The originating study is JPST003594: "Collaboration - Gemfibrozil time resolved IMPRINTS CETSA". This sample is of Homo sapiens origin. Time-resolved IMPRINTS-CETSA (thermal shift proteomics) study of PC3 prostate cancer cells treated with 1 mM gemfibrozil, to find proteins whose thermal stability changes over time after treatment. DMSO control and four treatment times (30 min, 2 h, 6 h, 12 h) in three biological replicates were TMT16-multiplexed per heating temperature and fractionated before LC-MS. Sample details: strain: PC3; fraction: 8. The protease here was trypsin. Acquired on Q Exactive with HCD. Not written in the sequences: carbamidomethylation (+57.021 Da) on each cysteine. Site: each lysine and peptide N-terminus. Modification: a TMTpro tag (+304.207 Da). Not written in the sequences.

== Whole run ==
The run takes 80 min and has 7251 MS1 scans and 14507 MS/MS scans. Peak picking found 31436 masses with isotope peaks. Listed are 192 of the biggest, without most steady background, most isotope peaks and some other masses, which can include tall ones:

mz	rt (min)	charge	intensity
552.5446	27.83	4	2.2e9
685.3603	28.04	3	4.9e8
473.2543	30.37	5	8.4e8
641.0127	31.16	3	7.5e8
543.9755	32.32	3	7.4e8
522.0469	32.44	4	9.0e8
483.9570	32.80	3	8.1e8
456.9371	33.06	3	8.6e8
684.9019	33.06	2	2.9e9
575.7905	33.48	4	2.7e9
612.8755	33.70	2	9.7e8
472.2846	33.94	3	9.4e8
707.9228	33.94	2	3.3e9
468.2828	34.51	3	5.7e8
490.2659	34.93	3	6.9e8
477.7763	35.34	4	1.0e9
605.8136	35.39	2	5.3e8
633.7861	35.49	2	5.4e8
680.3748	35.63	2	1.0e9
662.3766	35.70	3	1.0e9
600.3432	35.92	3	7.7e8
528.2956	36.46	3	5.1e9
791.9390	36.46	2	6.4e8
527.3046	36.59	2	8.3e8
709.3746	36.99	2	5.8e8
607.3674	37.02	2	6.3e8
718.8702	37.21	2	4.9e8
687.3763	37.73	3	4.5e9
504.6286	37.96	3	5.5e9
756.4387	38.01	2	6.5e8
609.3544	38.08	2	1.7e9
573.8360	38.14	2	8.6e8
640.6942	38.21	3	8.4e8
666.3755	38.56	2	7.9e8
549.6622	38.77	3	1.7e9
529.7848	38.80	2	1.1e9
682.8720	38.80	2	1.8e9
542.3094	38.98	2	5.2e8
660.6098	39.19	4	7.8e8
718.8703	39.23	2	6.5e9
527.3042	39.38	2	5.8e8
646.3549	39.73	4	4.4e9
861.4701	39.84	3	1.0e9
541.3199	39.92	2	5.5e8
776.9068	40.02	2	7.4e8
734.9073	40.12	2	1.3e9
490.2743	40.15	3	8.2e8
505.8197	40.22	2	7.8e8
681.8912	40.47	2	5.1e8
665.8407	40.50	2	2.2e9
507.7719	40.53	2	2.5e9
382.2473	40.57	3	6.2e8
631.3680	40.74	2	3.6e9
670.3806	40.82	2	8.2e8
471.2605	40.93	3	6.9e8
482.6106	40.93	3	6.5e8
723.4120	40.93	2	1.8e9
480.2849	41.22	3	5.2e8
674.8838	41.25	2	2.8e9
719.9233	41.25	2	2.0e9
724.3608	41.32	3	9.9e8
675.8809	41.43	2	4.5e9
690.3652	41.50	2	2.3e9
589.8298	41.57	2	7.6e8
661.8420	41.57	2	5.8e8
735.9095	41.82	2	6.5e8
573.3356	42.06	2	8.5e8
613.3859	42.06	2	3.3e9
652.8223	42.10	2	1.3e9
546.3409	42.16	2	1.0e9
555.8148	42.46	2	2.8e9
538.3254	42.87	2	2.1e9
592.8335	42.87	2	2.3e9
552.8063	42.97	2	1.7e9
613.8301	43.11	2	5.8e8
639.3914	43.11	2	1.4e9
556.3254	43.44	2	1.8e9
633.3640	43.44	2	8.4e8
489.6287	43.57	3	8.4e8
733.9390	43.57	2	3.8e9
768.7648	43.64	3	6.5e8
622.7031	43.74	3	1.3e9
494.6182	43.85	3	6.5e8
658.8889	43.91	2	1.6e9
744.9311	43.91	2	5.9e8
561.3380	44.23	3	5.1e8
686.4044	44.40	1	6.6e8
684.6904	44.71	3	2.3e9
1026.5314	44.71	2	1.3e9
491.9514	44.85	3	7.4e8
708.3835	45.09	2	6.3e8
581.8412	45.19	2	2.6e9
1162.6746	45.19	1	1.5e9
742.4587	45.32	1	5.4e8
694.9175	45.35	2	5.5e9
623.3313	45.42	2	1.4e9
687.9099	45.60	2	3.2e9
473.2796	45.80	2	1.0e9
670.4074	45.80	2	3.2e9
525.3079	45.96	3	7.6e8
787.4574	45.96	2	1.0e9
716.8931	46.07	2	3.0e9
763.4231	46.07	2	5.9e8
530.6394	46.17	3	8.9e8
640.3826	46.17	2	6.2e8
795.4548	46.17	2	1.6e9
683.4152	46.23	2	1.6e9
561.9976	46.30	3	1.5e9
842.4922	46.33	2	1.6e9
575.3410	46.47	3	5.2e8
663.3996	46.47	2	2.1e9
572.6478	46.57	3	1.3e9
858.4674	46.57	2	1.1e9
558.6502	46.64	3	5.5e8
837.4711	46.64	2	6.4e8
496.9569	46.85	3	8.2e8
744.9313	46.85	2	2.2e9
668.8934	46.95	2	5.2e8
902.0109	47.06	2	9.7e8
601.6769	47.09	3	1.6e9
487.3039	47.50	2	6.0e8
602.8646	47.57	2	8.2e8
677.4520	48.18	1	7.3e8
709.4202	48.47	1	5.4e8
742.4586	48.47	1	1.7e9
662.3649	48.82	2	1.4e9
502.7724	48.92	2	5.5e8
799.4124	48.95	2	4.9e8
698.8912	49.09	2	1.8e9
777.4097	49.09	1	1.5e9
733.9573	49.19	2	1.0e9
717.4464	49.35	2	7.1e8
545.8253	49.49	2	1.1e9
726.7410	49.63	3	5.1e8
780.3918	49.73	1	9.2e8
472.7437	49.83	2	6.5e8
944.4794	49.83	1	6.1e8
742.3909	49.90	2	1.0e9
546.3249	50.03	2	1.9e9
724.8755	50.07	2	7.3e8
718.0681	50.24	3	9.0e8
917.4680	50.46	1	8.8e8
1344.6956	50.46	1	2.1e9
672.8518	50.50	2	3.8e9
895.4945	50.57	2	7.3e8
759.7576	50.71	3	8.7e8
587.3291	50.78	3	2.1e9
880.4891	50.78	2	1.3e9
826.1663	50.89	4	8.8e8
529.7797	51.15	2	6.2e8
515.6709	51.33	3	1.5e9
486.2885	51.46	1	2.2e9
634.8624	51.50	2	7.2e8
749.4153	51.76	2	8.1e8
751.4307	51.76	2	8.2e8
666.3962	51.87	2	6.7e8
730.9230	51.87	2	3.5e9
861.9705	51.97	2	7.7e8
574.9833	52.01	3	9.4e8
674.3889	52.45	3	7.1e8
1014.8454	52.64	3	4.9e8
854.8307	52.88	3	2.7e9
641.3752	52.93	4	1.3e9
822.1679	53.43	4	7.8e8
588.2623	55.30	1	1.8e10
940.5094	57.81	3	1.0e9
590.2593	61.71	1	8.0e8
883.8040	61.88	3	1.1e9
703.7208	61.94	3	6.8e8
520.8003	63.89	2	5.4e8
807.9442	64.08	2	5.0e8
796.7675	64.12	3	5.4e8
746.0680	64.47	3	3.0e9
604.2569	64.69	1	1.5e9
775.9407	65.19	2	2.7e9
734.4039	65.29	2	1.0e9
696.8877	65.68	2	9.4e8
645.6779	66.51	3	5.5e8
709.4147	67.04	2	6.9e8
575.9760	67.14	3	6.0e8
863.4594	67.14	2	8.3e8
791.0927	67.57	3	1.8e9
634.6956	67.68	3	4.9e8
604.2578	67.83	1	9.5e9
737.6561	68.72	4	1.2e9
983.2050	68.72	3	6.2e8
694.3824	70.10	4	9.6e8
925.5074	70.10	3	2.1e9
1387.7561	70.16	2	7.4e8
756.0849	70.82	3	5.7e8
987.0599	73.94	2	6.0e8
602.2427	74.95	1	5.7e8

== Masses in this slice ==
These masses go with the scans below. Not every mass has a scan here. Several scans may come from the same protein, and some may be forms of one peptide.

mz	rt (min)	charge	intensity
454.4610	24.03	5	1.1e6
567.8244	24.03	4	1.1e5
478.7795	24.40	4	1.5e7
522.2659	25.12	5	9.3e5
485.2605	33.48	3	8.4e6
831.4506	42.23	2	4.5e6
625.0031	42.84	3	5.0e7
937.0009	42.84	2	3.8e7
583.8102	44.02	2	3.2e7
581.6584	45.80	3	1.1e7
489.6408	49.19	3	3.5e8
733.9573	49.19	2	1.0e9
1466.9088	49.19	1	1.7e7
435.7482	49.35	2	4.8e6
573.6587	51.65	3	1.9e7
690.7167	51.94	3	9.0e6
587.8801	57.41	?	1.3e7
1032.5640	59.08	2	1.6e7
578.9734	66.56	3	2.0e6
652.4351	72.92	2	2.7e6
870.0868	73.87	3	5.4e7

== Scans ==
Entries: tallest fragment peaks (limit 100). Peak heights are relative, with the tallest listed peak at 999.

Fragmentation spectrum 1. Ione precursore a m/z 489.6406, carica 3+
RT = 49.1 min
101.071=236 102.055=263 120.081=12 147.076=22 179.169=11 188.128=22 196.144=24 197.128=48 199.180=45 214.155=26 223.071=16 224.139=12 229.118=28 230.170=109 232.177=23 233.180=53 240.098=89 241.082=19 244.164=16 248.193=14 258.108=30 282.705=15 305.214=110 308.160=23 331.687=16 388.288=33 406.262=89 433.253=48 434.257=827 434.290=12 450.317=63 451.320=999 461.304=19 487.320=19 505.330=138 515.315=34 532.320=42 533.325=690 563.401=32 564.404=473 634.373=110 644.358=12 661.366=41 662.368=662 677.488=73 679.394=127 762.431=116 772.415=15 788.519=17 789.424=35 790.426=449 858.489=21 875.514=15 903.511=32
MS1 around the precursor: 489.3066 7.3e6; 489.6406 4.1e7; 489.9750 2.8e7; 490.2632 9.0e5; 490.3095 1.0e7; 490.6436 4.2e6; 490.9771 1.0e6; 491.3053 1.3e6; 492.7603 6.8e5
Peak annotations: 451.320 -> y1, 564.404 -> y2, 282.705 -> y2(2+), 677.488 -> y3, 434.257 -> b1, 533.325 -> b2, 662.368 -> b3, 790.426 -> b4, 903.511 -> b5, 434.290 -> y1-17, 788.519 -> y4-17, 515.315 -> b2-18, 644.358 -> b3-18, 772.415 -> b4-18, 406.262 -> a1, 505.330 -> a2, 634.373 -> a3, 762.431 -> a4, 875.514 -> a5, 229.118 -> internal VE, 240.098 -> internal EQ-18, 258.108 -> internal EQ, 101.071 -> immonium Q, 102.055 -> immonium E, 305.214 -> tag ion
Matches:
#1 EVEQLIK: 99%
Source protein: Proteasome subunit alpha type-4 (PSMA4, P25789)

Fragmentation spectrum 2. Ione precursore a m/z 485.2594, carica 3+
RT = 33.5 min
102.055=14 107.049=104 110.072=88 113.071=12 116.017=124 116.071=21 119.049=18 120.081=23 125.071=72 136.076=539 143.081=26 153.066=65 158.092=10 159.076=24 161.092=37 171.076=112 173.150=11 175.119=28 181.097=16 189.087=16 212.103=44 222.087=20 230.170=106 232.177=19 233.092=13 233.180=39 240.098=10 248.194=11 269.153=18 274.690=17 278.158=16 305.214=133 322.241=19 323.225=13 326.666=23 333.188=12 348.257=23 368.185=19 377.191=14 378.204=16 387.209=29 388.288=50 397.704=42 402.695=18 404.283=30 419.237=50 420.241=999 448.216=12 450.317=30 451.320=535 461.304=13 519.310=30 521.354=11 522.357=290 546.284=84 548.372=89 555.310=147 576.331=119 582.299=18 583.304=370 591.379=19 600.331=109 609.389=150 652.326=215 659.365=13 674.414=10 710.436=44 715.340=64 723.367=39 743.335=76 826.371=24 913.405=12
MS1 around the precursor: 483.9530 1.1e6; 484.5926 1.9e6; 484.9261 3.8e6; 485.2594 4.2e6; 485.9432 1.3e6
Peak annotations: 451.320 -> y1, 522.357 -> y2, 609.389 -> y3, 710.436 -> y4, 420.241 -> b1, 583.304 -> b2, 743.335 -> b3, 591.379 -> y3-18, 826.371 -> b4-18, 913.405 -> b5-18, 555.310 -> a2, 715.340 -> a3, 159.076 -> internal SA, 161.092 -> internal TS-28, 171.076 -> internal TS-18, 189.087 -> internal TS, 136.076 -> immonium Y, 305.214 -> tag ion
Matches:
#1 DYCTSAK via the M+1 peak: 99%
Source protein: COP9 signalosome complex subunit 1 (GPS1, Q13098)

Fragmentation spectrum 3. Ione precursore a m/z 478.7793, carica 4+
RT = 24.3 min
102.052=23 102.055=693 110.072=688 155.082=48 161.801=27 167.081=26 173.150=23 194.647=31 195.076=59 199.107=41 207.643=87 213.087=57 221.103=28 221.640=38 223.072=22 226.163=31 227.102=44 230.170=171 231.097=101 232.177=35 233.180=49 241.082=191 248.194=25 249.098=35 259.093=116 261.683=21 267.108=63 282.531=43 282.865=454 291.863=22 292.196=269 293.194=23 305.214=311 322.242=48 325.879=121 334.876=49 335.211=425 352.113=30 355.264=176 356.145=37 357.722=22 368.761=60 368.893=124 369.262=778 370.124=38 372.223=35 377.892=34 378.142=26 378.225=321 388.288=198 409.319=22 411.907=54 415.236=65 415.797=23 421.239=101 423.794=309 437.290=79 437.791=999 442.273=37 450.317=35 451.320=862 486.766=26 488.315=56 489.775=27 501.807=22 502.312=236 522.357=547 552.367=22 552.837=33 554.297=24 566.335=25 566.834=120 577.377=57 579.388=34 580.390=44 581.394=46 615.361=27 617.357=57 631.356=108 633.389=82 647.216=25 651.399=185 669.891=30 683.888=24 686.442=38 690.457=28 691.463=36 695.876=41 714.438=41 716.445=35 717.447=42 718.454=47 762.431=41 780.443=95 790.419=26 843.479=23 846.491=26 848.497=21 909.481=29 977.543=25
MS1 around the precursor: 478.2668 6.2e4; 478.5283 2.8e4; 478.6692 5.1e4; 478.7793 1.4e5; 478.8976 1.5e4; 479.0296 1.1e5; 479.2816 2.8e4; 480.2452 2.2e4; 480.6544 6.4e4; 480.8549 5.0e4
Peak annotations: 451.320 -> y1, 226.163 -> y1(2+), 522.357 -> y2, 261.683 -> y2(2+), 651.399 -> y3, 780.443 -> y4, 909.481 -> y5, 369.262 -> b1(2+), 437.791 -> b2(2+), 292.196 -> b2(3+), 502.312 -> b3(2+), 335.211 -> b3(3+), 566.834 -> b4(2+), 378.225 -> b4(3+), 631.356 -> b5(2+), 421.239 -> b5(3+), 695.876 -> b6(2+), 633.389 -> y3-18, 762.431 -> y4-18, 231.097 -> internal EE-28, 241.082 -> internal EE-18, 249.098 -> internal HE-18, 259.093 -> internal EE, 267.108 -> internal HE, 102.055 -> immonium E, 110.072 -> immonium H, 305.214 -> tag ion
Matches:
#1 KHEEEEAK: 99%
Source protein: Proteasome subunit alpha type-4 (PSMA4, P25789)

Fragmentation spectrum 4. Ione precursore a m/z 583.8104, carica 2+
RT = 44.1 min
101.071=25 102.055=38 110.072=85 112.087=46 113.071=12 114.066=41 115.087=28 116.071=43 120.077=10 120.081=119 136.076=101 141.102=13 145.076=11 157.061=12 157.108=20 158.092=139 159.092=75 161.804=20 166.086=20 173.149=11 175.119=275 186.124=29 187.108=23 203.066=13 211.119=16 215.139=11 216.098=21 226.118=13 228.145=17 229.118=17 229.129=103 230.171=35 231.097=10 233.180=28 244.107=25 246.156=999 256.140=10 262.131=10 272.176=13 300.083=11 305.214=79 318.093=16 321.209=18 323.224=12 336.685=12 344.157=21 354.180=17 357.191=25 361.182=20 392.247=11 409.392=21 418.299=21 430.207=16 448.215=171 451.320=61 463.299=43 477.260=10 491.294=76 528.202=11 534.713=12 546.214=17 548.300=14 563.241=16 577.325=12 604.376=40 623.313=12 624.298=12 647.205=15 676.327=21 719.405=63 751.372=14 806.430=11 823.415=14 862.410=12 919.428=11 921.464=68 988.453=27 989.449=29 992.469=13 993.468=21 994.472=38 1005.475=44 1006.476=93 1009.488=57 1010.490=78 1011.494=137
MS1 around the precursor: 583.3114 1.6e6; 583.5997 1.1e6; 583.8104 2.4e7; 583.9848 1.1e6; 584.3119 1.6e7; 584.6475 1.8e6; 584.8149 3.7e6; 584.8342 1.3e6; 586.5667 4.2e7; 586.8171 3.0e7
Peak annotations: 175.119 -> y1, 246.156 -> y2, 361.182 -> y3, 448.215 -> y4, 563.241 -> y5, 676.327 -> y6, 491.294 -> b1, 604.376 -> b2, 719.405 -> b3, 806.430 -> b4, 921.464 -> b5, 157.108 -> y1-18, 158.092 -> y1-17, 228.145 -> y2-18, 229.129 -> y2-17, 344.157 -> y3-17, 430.207 -> y4-18, 216.098 -> y4-17(2+), 546.214 -> y5-17, 463.299 -> a1, 203.066 -> internal DS, 229.118 -> internal LD, 300.083 -> internal DSD-18, 318.093 -> internal DSD, 112.087 -> immonium R-17, 159.092 -> immonium W, 305.214 -> tag ion
Matches:
#1 WLDSDAR: 99%
Source protein: Bifunctional epoxide hydrolase 2 (EPHX2, P34913)

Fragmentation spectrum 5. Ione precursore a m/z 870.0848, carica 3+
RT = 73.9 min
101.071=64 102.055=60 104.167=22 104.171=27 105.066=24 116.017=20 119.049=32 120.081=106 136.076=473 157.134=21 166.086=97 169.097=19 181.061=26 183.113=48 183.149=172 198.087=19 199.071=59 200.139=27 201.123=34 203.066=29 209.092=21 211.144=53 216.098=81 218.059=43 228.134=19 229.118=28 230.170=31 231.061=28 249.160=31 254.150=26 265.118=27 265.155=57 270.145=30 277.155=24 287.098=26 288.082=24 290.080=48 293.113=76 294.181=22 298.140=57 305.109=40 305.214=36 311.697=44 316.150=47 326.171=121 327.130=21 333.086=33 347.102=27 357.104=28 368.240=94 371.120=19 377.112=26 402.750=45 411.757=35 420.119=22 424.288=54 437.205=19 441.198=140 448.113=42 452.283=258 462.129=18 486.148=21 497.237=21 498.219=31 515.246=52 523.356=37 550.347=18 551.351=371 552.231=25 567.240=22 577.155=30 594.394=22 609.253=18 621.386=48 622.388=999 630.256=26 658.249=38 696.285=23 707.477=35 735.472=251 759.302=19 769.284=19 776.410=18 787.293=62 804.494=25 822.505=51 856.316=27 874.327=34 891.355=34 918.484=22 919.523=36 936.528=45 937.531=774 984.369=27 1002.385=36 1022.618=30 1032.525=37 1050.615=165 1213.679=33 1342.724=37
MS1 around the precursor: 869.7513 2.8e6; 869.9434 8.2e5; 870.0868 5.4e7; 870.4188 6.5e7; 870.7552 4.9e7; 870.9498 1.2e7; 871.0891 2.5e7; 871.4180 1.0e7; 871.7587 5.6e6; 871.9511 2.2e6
Peak annotations: 166.086 -> y1, 265.155 -> y2, 452.283 -> b1, 551.351 -> b2, 622.388 -> b3, 735.472 -> b4, 822.505 -> b5, 937.531 -> b6, 1050.615 -> b7, 1213.679 -> b8, 1342.724 -> b9, 804.494 -> b5-18, 919.523 -> b6-18, 424.288 -> a1, 523.356 -> a2, 594.394 -> a3, 707.477 -> a4, 1022.618 -> a7, 183.113 -> internal IS-18, 183.149 -> internal PI-28, 198.087 -> internal SQ-18, 200.139 -> internal QV-28, 201.123 -> internal IS, 203.066 -> internal SD, 211.144 -> internal PI, 216.098 -> internal SQ, 218.059 -> internal GC, 228.134 -> internal QV, 229.118 -> internal DL, 231.061 -> internal DD, 249.160 -> internal LY-28, 265.118 -> internal YE-28, 277.155 -> internal LY, 288.082 -> internal DDG, 290.080 -> internal CE, 293.113 -> internal YE, 298.140 -> internal ISD-18, 316.150 -> internal ISD, 326.171 -> internal PID, 333.086 -> internal DGC, 347.102 -> internal GCE, 377.112 -> internal CES, 441.198 -> internal PIDD, 448.113 -> internal DDGC, 462.129 -> internal DGCE, 498.219 -> internal PIDDG, 658.249 -> internal PIDDGC, 101.071 -> immonium Q, 102.055 -> immonium E, 120.081 -> immonium F, 136.076 -> immonium Y, 305.214 -> tag ion
Matches:
#1 FVAISDLYEPIDDGCESQVF: 99%
Source protein: Rab GDP dissociation inhibitor alpha (GDI1, P31150)

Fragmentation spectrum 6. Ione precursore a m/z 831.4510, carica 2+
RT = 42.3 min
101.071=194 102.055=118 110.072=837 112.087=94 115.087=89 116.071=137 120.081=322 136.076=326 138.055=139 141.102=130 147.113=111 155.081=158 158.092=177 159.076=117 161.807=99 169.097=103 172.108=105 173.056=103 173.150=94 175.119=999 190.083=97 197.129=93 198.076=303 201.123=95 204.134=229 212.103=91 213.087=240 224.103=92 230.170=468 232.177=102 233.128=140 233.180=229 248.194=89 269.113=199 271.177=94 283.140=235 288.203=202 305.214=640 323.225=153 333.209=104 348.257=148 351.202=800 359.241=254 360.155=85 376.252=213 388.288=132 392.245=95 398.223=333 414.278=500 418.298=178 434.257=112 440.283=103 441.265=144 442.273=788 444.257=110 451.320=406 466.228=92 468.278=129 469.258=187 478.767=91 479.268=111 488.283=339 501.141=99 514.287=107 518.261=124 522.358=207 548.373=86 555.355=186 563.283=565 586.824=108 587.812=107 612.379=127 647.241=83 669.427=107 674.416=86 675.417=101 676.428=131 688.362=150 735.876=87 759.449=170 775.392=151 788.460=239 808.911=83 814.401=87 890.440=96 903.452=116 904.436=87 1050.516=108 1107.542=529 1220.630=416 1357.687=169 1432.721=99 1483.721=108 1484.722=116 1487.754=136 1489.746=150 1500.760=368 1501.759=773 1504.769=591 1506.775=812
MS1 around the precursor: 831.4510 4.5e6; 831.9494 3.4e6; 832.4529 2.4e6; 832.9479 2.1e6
Peak annotations: 175.119 -> y1, 288.203 -> y2, 359.241 -> y3, 488.283 -> y4, 688.362 -> y6, 775.392 -> y7, 903.452 -> y8, 1050.516 -> y9, 1107.542 -> y10, 1220.630 -> y11, 442.273 -> b1, 555.355 -> b2, 612.379 -> b3, 759.449 -> b4, 587.812 -> b8(2+), 158.092 -> y1-17, 271.177 -> y2-17, 478.767 -> b6-18(2+), 514.287 -> b7-18(2+), 735.876 -> b11-17(2+), 414.278 -> a1, 101.071 -> immonium Q, 102.055 -> immonium E, 110.072 -> immonium H, 112.087 -> immonium R-17, 120.081 -> immonium F, 305.214 -> tag ion
Matches:
#1 HLGFQSAEEALR: 99%
Source protein: Ketohexokinase (KHK, P50053)

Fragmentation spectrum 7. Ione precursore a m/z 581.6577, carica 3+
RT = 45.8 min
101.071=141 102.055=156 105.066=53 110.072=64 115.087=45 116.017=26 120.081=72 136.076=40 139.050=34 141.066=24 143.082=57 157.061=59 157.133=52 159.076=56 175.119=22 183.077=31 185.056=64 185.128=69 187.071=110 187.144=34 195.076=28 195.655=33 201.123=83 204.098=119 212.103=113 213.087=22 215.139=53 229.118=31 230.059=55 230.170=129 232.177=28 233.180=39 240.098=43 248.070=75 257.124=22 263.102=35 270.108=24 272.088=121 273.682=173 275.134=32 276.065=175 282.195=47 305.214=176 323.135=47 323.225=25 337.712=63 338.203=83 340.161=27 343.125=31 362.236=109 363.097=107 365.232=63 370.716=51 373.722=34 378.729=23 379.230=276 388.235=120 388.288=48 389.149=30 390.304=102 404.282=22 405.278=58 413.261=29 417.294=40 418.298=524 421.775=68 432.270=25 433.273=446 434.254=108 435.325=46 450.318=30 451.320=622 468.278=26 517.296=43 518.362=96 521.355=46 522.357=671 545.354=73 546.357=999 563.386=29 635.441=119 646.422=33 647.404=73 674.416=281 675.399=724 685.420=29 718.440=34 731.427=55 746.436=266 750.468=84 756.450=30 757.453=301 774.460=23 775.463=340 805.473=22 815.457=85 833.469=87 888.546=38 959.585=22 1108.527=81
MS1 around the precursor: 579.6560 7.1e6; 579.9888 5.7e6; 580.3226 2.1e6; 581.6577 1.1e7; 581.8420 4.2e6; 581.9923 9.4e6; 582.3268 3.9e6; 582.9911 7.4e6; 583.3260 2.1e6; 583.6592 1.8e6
Peak annotations: 451.320 -> y1, 522.357 -> y2, 635.441 -> y3, 750.468 -> y4, 362.236 -> b1, 433.273 -> b2, 546.357 -> b3, 675.399 -> b4, 746.436 -> b5, 833.469 -> b6, 1108.527 -> b8, 815.457 -> b6-18, 405.278 -> a2, 518.362 -> a3, 647.404 -> a4, 718.440 -> a5, 805.473 -> a6, 141.066 -> internal AS-18, 157.133 -> internal AL-28, 159.076 -> internal AS, 185.128 -> internal AL, 201.123 -> internal DL-28, 229.118 -> internal DL, 230.059 -> internal SC-18, 248.070 -> internal SC, 276.065 -> internal CD, 363.097 -> internal SCD, 389.149 -> internal CDL, 102.055 -> immonium E, 305.214 -> tag ion
Matches:
#1 GALEASCDLAK: 99%
Source protein: Ribonucleoside-diphosphate reductase large subunit (RRM1, P23921)

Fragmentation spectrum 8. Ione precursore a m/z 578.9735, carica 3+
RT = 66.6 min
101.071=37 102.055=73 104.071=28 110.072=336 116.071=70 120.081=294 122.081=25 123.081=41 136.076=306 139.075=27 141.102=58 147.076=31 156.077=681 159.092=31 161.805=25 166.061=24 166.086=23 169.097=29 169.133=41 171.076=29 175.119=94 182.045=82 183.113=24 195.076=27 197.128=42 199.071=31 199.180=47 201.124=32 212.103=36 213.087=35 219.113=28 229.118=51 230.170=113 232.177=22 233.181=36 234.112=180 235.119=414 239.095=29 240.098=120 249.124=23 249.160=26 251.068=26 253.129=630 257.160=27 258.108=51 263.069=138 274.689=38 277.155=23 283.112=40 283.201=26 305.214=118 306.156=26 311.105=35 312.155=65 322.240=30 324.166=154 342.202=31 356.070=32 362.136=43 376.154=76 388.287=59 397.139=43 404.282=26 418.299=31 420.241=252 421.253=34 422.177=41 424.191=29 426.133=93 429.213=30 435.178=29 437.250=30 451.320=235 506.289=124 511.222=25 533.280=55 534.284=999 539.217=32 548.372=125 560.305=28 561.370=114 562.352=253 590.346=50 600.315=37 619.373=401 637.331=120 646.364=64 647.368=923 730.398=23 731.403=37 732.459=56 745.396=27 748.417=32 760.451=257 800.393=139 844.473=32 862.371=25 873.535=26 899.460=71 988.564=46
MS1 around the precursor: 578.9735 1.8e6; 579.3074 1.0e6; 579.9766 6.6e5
Peak annotations: 156.077 -> y1, 253.129 -> y2, 324.166 -> y3, 437.250 -> y4, 600.315 -> y5, 862.371 -> y7, 420.241 -> b1, 534.284 -> b2, 647.368 -> b3, 760.451 -> b4, 873.535 -> b5, 988.564 -> b6, 235.119 -> y2-18, 306.156 -> y3-18, 506.289 -> a2, 619.373 -> a3, 732.459 -> a4, 141.102 -> internal AP-28, 169.097 -> internal AP, 201.124 -> internal LD-28, 229.118 -> internal LD, 249.160 -> internal YL-28, 263.069 -> internal DM[+15.9949], 277.155 -> internal YL, 283.112 -> internal M[+15.9949]Y-28, 311.105 -> internal M[+15.9949]Y, 342.202 -> internal LLD, 376.154 -> internal LDM[+15.9949], 424.191 -> internal M[+15.9949]YL, 426.133 -> internal DM[+15.9949]Y, 539.217 -> internal LDM[+15.9949]Y, 110.072 -> immonium H, 136.076 -> immonium Y, 305.214 -> tag ion
Matches:
#1 DNLLLDM[+15.9949]YLAPH: 99%
Source protein: COP9 signalosome complex subunit 1 (GPS1, Q13098)

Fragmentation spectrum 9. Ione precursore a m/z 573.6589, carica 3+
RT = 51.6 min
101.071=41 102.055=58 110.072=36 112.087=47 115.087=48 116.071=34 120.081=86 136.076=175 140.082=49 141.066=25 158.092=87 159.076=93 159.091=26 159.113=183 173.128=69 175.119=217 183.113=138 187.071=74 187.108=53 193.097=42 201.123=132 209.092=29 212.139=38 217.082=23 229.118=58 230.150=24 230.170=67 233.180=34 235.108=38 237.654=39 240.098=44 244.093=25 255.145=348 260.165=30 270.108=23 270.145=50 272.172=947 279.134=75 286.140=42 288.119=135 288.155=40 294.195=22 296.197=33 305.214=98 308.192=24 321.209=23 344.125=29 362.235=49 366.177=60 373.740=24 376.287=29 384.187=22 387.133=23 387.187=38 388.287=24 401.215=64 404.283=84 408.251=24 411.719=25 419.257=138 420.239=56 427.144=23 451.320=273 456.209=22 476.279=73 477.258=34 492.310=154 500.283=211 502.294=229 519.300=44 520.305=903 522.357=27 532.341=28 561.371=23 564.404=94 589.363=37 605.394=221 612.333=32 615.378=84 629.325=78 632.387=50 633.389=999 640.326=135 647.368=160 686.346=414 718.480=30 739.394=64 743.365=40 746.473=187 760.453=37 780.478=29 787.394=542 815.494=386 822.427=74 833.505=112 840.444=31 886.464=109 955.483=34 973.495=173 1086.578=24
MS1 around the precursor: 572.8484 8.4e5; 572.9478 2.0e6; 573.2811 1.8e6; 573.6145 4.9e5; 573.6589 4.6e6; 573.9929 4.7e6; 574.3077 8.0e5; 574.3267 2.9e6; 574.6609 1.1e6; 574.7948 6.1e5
Peak annotations: 175.119 -> y1, 272.172 -> y2, 401.215 -> y3, 500.283 -> y4, 629.325 -> y5, 686.346 -> y6, 787.394 -> y7, 886.464 -> y8, 973.495 -> y9, 1086.578 -> y10, 362.235 -> b1, 419.257 -> b2, 520.305 -> b3, 633.389 -> b4, 746.473 -> b5, 833.505 -> b6, 158.092 -> y1-17, 255.145 -> y2-17, 384.187 -> y3-17, 955.483 -> y9-18, 502.294 -> b3-18, 615.378 -> b4-18, 815.494 -> b6-18, 492.310 -> a3, 605.394 -> a4, 718.480 -> a5, 141.066 -> internal GT-18, 159.076 -> internal GT, 159.113 -> internal SV-28, 173.128 -> internal LS-28, 183.113 -> internal LS-18, 187.071 -> internal GE, 187.108 -> internal SV, 201.123 -> internal LS, 229.118 -> internal EV, 270.108 -> internal TGE-18, 270.145 -> internal SVT-18, 286.140 -> internal GEV, 288.119 -> internal TGE, 288.155 -> internal SVT, 387.187 -> internal VTGE, 102.055 -> immonium E, 112.087 -> immonium R-17, 305.214 -> tag ion
Matches:
#1 GGTLLSVTGEVEPR: 99%
Source protein: Cleavage stimulation factor subunit 2 (CSTF2, P33240) (or a close relative)

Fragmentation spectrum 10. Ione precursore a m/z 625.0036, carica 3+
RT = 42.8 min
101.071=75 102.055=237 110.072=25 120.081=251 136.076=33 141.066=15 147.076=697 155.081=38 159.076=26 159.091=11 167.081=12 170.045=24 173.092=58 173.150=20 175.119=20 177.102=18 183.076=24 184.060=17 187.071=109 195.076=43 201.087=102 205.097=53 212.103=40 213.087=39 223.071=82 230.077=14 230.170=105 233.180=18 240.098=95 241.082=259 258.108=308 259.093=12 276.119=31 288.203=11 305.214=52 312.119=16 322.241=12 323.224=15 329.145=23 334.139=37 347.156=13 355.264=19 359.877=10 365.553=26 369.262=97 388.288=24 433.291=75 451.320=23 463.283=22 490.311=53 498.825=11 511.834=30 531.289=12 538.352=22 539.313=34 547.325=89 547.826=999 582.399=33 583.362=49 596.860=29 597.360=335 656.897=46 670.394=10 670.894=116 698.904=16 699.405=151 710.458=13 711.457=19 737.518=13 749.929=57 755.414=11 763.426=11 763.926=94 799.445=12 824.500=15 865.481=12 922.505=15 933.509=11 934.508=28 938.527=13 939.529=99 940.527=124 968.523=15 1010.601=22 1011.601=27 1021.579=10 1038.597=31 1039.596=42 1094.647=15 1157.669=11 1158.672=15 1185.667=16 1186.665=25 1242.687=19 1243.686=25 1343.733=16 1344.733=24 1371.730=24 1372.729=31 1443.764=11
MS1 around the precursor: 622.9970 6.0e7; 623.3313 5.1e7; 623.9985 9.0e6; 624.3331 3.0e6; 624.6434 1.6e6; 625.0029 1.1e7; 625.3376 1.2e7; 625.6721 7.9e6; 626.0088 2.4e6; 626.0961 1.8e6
Peak annotations: 147.076 -> y1, 276.119 -> y2, 347.156 -> y3, 737.518 -> b1, 369.262 -> b1(2+), 433.291 -> b2(2+), 490.311 -> b3(2+), 1094.647 -> b4, 547.826 -> b4(2+), 597.360 -> b5(2+), 670.894 -> b6(2+), 699.405 -> b7(2+), 763.926 -> b8(2+), 799.445 -> b9(2+), 258.108 -> y2-18, 259.093 -> y2-17, 329.145 -> y3-18, 539.313 -> b4-17(2+), 755.414 -> b8-17(2+), 159.076 -> internal GE-28, 173.092 -> internal EA-28, 177.102 -> internal FG-28, 183.076 -> internal EA-18, 187.071 -> internal GE, 201.087 -> internal EA, 205.097 -> internal FG, 230.077 -> internal ND, 334.139 -> internal FGE, 101.071 -> immonium Q, 102.055 -> immonium E, 120.081 -> immonium F, 305.214 -> tag ion
Matches:
#1 KQNDVFGEAEQ: 99%
Source protein: Rab GDP dissociation inhibitor alpha (GDI1, P31150)

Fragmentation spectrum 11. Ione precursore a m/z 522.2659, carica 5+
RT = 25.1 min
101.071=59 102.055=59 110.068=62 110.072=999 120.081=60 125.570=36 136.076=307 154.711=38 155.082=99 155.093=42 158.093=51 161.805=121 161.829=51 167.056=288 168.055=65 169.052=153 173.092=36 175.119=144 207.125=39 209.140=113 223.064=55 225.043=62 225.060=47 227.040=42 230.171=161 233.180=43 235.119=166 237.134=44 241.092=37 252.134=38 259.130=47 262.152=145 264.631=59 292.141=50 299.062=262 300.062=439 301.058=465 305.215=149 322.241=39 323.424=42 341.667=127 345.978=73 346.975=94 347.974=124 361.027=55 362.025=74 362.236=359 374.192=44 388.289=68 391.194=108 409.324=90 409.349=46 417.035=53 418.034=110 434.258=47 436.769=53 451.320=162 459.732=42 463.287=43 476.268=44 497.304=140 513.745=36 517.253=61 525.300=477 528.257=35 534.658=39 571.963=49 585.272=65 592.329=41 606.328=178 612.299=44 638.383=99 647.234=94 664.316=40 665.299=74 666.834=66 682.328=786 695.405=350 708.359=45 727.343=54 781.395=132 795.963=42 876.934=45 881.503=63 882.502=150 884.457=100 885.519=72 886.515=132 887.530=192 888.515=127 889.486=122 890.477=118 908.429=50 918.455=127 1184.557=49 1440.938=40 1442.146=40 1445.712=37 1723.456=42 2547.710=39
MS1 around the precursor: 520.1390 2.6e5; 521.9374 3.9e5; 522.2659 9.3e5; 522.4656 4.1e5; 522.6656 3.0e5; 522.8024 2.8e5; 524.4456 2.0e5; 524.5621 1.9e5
Peak annotations: 175.119 -> y1, 262.152 -> y2, 391.194 -> y3, 528.257 -> y4, 264.631 -> y4(2+), 585.272 -> y5, 682.328 -> y6, 341.667 -> y6(2+), 781.395 -> y7, 918.455 -> y8, 459.732 -> y8(2+), 727.343 -> y13(2+), 908.429 -> y16(2+), 362.236 -> b1, 525.300 -> b2, 638.383 -> b3, 695.405 -> b4, 606.328 -> b9(2+), 158.093 -> y1-17, 664.316 -> y6-18, 665.299 -> y6-17, 497.304 -> a2, 155.082 -> internal GP, 207.125 -> internal PH-28, 209.140 -> internal HV-28, 235.119 -> internal PH, 237.134 -> internal HV, 252.134 -> internal GPP, 292.141 -> internal PGH, 374.192 -> internal HHV, 517.253 -> internal PPHQG, 101.071 -> immonium Q, 102.055 -> immonium E, 110.072 -> immonium H, 136.076 -> immonium Y, 305.215 -> tag ion
Matches:
#1 GYLGPPHQGPPM[+15.9949]HHVPGHESR: 99%
Source protein: Cleavage stimulation factor subunit 2 (CSTF2, P33240)

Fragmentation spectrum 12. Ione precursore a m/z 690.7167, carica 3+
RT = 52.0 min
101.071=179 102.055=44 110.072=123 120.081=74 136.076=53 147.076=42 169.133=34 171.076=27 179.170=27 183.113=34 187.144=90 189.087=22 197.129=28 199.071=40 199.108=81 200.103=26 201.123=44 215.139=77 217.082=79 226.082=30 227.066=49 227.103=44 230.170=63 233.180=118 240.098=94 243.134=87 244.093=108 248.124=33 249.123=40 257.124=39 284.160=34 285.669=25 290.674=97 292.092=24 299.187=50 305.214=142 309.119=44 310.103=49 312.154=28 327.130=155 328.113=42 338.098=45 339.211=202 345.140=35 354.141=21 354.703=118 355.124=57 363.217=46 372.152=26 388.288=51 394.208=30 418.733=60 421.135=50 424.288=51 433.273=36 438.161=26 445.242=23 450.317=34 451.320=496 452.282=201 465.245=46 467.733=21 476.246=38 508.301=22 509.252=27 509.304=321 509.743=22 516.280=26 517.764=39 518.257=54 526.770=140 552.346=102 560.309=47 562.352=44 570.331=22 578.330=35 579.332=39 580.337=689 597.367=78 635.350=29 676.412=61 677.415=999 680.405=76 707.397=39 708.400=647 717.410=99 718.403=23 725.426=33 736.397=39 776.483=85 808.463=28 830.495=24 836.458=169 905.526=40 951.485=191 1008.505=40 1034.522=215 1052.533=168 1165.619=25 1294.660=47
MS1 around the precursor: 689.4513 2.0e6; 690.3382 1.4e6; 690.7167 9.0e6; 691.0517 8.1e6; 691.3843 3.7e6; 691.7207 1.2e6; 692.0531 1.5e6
Peak annotations: 451.320 -> y1, 677.415 -> y3, 339.211 -> y3(2+), 776.483 -> y4, 905.526 -> y5, 452.282 -> b1, 509.304 -> b2, 580.337 -> b3, 708.400 -> b4, 836.458 -> b5, 951.485 -> b6, 1052.533 -> b7, 1165.619 -> b8, 1294.660 -> b9, 562.352 -> y2-18, 1034.522 -> b7-18, 424.288 -> a1, 552.346 -> a3, 680.405 -> a4, 808.463 -> a5, 169.133 -> internal VP-28, 187.144 -> internal TI-28, 189.087 -> internal DT-28, 197.129 -> internal VP, 199.071 -> internal DT-18, 199.108 -> internal PE-28, 200.103 -> internal AQ, 215.139 -> internal TI, 217.082 -> internal DT, 227.103 -> internal PE, 243.134 -> internal IE, 244.093 -> internal QD, 257.124 -> internal QQ, 327.130 -> internal QDT-18, 345.140 -> internal QDT, 372.152 -> internal QQD, 101.071 -> immonium Q, 102.055 -> immonium E, 120.081 -> immonium F, 305.214 -> tag ion
Matches:
#1 FGAQQDTIEVPEK: 99%
Source protein: DNA replication licensing factor MCM2 (MCM2, P49736)

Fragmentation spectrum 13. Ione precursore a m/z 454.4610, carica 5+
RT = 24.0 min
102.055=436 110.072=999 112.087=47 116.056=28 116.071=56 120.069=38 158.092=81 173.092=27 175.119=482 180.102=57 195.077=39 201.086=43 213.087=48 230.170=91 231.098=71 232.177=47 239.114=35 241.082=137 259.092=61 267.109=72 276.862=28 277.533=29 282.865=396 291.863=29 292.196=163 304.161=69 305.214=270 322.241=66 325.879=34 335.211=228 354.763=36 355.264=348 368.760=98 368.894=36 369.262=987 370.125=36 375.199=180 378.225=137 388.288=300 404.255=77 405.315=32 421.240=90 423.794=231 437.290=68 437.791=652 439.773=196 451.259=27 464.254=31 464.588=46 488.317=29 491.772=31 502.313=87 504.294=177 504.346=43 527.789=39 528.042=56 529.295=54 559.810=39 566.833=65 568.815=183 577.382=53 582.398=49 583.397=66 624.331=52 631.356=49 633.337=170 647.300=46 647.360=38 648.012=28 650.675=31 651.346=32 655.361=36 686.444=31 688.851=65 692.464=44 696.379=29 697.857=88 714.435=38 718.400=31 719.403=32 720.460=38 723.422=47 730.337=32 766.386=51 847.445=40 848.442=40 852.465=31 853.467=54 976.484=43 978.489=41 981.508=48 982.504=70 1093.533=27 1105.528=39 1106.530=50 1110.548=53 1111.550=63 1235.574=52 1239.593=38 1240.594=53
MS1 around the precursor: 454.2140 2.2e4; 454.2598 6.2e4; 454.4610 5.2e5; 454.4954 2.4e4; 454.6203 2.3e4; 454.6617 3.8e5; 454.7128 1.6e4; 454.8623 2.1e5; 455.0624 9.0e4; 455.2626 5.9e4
Against scan 3, this peptide measures about 356.18 Da heavier. The peaks in common include that scan's b2(2+), b2(3+), b3(2+), b3(3+), b4(2+), b4(3+), b5(2+) and b5(3+). Shifted by that mass, divided by the ion's charge: that scan's y1(2+) to 404.255 (y4(2+) here), y2(2+) to 439.773 (y5(2+) here).
Peak annotations: 175.119 -> y1, 304.161 -> y2, 375.199 -> y3, 404.255 -> y4(2+), 439.773 -> y5(2+), 504.294 -> y6(2+), 568.815 -> y7(2+), 633.337 -> y8(2+), 697.857 -> y9(2+), 766.386 -> y10(2+), 369.262 -> b1(2+), 437.791 -> b2(2+), 292.196 -> b2(3+), 502.313 -> b3(2+), 335.211 -> b3(3+), 566.833 -> b4(2+), 378.225 -> b4(3+), 631.356 -> b5(2+), 421.240 -> b5(3+), 464.254 -> b6(3+), 158.092 -> y1-17, 559.810 -> y7-18(2+), 624.331 -> y8-18(2+), 688.851 -> y9-18(2+), 173.092 -> internal EA-28, 201.086 -> internal EA, 231.098 -> internal EE-28, 239.114 -> internal HE-28, 241.082 -> internal EE-18, 259.092 -> internal EE, 267.109 -> internal HE, 504.346 -> internal AK, 102.055 -> immonium E, 110.072 -> immonium H, 112.087 -> immonium R-17, 305.214 -> tag ion, 464.588 -> b6(3+) 13C
Matches:
#1 KHEEEEAKAER: 99%
Source protein: Proteasome subunit alpha type-4 (PSMA4, P25789)

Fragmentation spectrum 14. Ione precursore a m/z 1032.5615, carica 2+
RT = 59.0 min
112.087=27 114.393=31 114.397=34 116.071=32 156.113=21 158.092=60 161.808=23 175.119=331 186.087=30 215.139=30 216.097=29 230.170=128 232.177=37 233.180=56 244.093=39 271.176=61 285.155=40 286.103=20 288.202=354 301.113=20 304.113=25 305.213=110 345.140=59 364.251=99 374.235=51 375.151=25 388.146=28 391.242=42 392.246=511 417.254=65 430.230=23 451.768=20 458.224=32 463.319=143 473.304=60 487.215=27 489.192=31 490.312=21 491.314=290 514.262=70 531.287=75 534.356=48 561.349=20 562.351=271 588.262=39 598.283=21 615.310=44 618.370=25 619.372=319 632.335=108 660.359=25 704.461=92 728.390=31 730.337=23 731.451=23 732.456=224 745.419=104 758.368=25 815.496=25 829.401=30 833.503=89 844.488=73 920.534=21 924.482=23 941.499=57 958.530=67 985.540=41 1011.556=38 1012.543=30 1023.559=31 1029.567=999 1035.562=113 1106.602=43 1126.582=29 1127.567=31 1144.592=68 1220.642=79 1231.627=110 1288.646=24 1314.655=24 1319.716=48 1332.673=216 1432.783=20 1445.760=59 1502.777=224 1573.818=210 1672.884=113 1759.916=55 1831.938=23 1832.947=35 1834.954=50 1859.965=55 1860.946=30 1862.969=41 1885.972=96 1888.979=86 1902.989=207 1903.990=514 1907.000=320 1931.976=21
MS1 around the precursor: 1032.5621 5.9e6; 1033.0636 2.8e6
Peak annotations: 175.119 -> y1, 288.202 -> y2, 531.287 -> y4, 632.335 -> y5, 745.419 -> y6, 844.488 -> y7, 958.530 -> y8, 1029.567 -> y9, 1144.592 -> y10, 1231.627 -> y11, 1332.673 -> y12, 1445.760 -> y13, 1502.777 -> y14, 1573.818 -> y15, 1672.884 -> y16, 392.246 -> b1, 491.314 -> b2, 562.351 -> b3, 619.372 -> b4, 732.456 -> b5, 833.503 -> b6, 920.534 -> b7, 1035.562 -> b8, 1106.602 -> b9, 1220.642 -> b10, 1319.716 -> b11, 1432.783 -> b12, 158.092 -> y1-17, 271.176 -> y2-17, 514.262 -> y4-17, 615.310 -> y5-17, 728.390 -> y6-17, 941.499 -> y8-17, 1011.556 -> y9-18, 1012.543 -> y9-17, 1126.582 -> y10-18, 1127.567 -> y10-17, 1314.655 -> y12-18, 473.304 -> b2-18, 815.496 -> b6-18, 364.251 -> a1, 463.319 -> a2, 534.356 -> a3, 704.461 -> a5, 1023.559 -> parent-18(2+), 186.087 -> internal AN, 215.139 -> internal IT, 216.097 -> internal TN, 244.093 -> internal NE, 285.155 -> internal ANV, 286.103 -> internal TSD-18, 301.113 -> internal DAN, 304.113 -> internal TSD, 345.140 -> internal TNE, 375.151 -> internal TSDA, 388.146 -> internal SDAN, 458.224 -> internal LTNE, 112.087 -> immonium R-17, 305.213 -> tag ion
Matches:
#1 SVAGITSDANVLTNELR: 99%
Source protein: Proteasome subunit alpha type-4 (PSMA4, P25789)

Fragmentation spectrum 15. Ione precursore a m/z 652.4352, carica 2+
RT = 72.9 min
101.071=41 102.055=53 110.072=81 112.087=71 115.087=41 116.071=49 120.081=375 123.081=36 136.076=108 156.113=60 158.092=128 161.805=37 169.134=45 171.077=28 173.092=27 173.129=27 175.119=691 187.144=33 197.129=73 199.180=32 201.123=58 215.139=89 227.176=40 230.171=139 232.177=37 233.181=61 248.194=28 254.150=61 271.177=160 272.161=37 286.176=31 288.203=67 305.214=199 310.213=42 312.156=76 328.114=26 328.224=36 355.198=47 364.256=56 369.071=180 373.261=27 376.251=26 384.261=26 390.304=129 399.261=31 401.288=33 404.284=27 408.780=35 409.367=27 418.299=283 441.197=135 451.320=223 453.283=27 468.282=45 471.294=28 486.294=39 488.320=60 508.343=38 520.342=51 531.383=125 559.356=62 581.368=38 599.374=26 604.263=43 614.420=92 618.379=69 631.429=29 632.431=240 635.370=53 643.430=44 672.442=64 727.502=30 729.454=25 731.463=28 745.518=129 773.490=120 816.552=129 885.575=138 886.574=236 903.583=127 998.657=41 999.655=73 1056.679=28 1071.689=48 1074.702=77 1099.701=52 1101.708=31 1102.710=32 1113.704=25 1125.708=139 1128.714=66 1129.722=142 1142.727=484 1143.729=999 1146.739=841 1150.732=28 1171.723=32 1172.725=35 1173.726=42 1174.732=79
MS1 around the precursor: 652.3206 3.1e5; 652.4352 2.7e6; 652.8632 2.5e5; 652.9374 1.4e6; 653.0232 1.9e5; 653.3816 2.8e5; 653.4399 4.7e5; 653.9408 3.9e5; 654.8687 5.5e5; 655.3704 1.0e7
Peak annotations: 175.119 -> y1, 288.203 -> y2, 401.288 -> y3, 488.320 -> y4, 559.356 -> y5, 672.442 -> y6, 773.490 -> y7, 886.574 -> y8, 418.299 -> b1, 531.383 -> b2, 632.431 -> b3, 745.518 -> b4, 816.552 -> b5, 903.583 -> b6, 158.092 -> y1-17, 271.177 -> y2-17, 384.261 -> y3-17, 471.294 -> y4-17, 614.420 -> b3-18, 727.502 -> b4-18, 885.575 -> b6-18, 998.657 -> b7-18, 390.304 -> a1, 643.430 -> parent-18(2+), 254.150 -> internal LAS-18, 272.161 -> internal LAS, 286.176 -> internal TLA, 310.213 -> internal LTL-18, 328.224 -> internal LTL, 399.261 -> internal LTLA, 112.087 -> immonium R-17, 305.214 -> tag ion
Matches:
#1 LLTLASILR: 99%
Source protein: Heme-binding protein 2 (HEBP2, Q9Y5Z4)

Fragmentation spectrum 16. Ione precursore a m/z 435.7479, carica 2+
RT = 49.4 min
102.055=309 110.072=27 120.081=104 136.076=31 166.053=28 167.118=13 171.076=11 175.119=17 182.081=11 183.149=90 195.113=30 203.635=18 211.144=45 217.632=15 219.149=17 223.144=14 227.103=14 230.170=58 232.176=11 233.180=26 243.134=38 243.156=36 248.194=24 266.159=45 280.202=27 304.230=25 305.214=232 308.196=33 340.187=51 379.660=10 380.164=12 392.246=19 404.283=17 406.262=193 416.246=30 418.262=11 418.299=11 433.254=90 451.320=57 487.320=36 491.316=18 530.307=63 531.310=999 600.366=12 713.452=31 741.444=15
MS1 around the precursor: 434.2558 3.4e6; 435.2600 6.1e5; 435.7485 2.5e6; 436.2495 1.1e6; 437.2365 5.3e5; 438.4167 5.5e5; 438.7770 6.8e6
Peak annotations: no ion series assigned
Matches: none found

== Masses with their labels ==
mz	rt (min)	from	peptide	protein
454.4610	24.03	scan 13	KHEEEEAKAER	PSMA4
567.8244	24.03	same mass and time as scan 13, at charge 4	KHEEEEAKAER	PSMA4
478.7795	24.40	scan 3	KHEEEEAK	PSMA4
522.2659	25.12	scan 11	GYLGPPHQGPPM[+15.9949]HHVPGHESR	CSTF2
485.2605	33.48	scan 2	DYCTSAK via the M+1 peak	GPS1
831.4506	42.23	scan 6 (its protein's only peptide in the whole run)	HLGFQSAEEALR	KHK (rests on one peptide)
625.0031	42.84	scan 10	KQNDVFGEAEQ	GDI1
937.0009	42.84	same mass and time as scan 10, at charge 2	KQNDVFGEAEQ	GDI1
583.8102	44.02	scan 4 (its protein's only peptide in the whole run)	WLDSDAR	EPHX2 (rests on one peptide)
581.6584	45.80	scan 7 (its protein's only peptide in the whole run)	GALEASCDLAK	RRM1 (rests on one peptide)
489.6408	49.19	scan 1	EVEQLIK	PSMA4
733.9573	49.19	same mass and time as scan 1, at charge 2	EVEQLIK	PSMA4
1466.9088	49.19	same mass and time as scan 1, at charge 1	EVEQLIK	PSMA4
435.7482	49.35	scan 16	unknown	-
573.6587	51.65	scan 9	GGTLLSVTGEVEPR	CSTF2 (or a close relative)
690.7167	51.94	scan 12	FGAQQDTIEVPEK	MCM2
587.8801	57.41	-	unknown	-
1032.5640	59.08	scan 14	SVAGITSDANVLTNELR	PSMA4
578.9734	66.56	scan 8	DNLLLDM[+15.9949]YLAPH	GPS1
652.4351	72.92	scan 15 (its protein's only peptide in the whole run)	LLTLASILR	HEBP2 (rests on one peptide)
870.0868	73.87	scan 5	FVAISDLYEPIDDGCESQVF	GDI1

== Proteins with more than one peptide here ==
- Scans 1, 3, 13 and 14: 4 peptides of Proteasome subunit alpha type-4 (PSMA4, P25789). These scans cover residues 75-91 and 232-249 of its 261 residues.
- Scans 2 and 8: 2 peptides of COP9 signalosome complex subunit 1 (GPS1, Q13098). These scans cover residues 190-196 and 350-361 of its 491 residues.
- Scans 5 and 10: 2 peptides of Rab GDP dissociation inhibitor alpha (GDI1, P31150). These scans cover residues 380-399 and 437-447 of its 447 residues.
- Scans 9 and 11: 2 peptides of Cleavage stimulation factor subunit 2 (CSTF2, P33240). These scans cover residues 331-365 of its 577 residues. 1 of the peptides could also come from a close relative.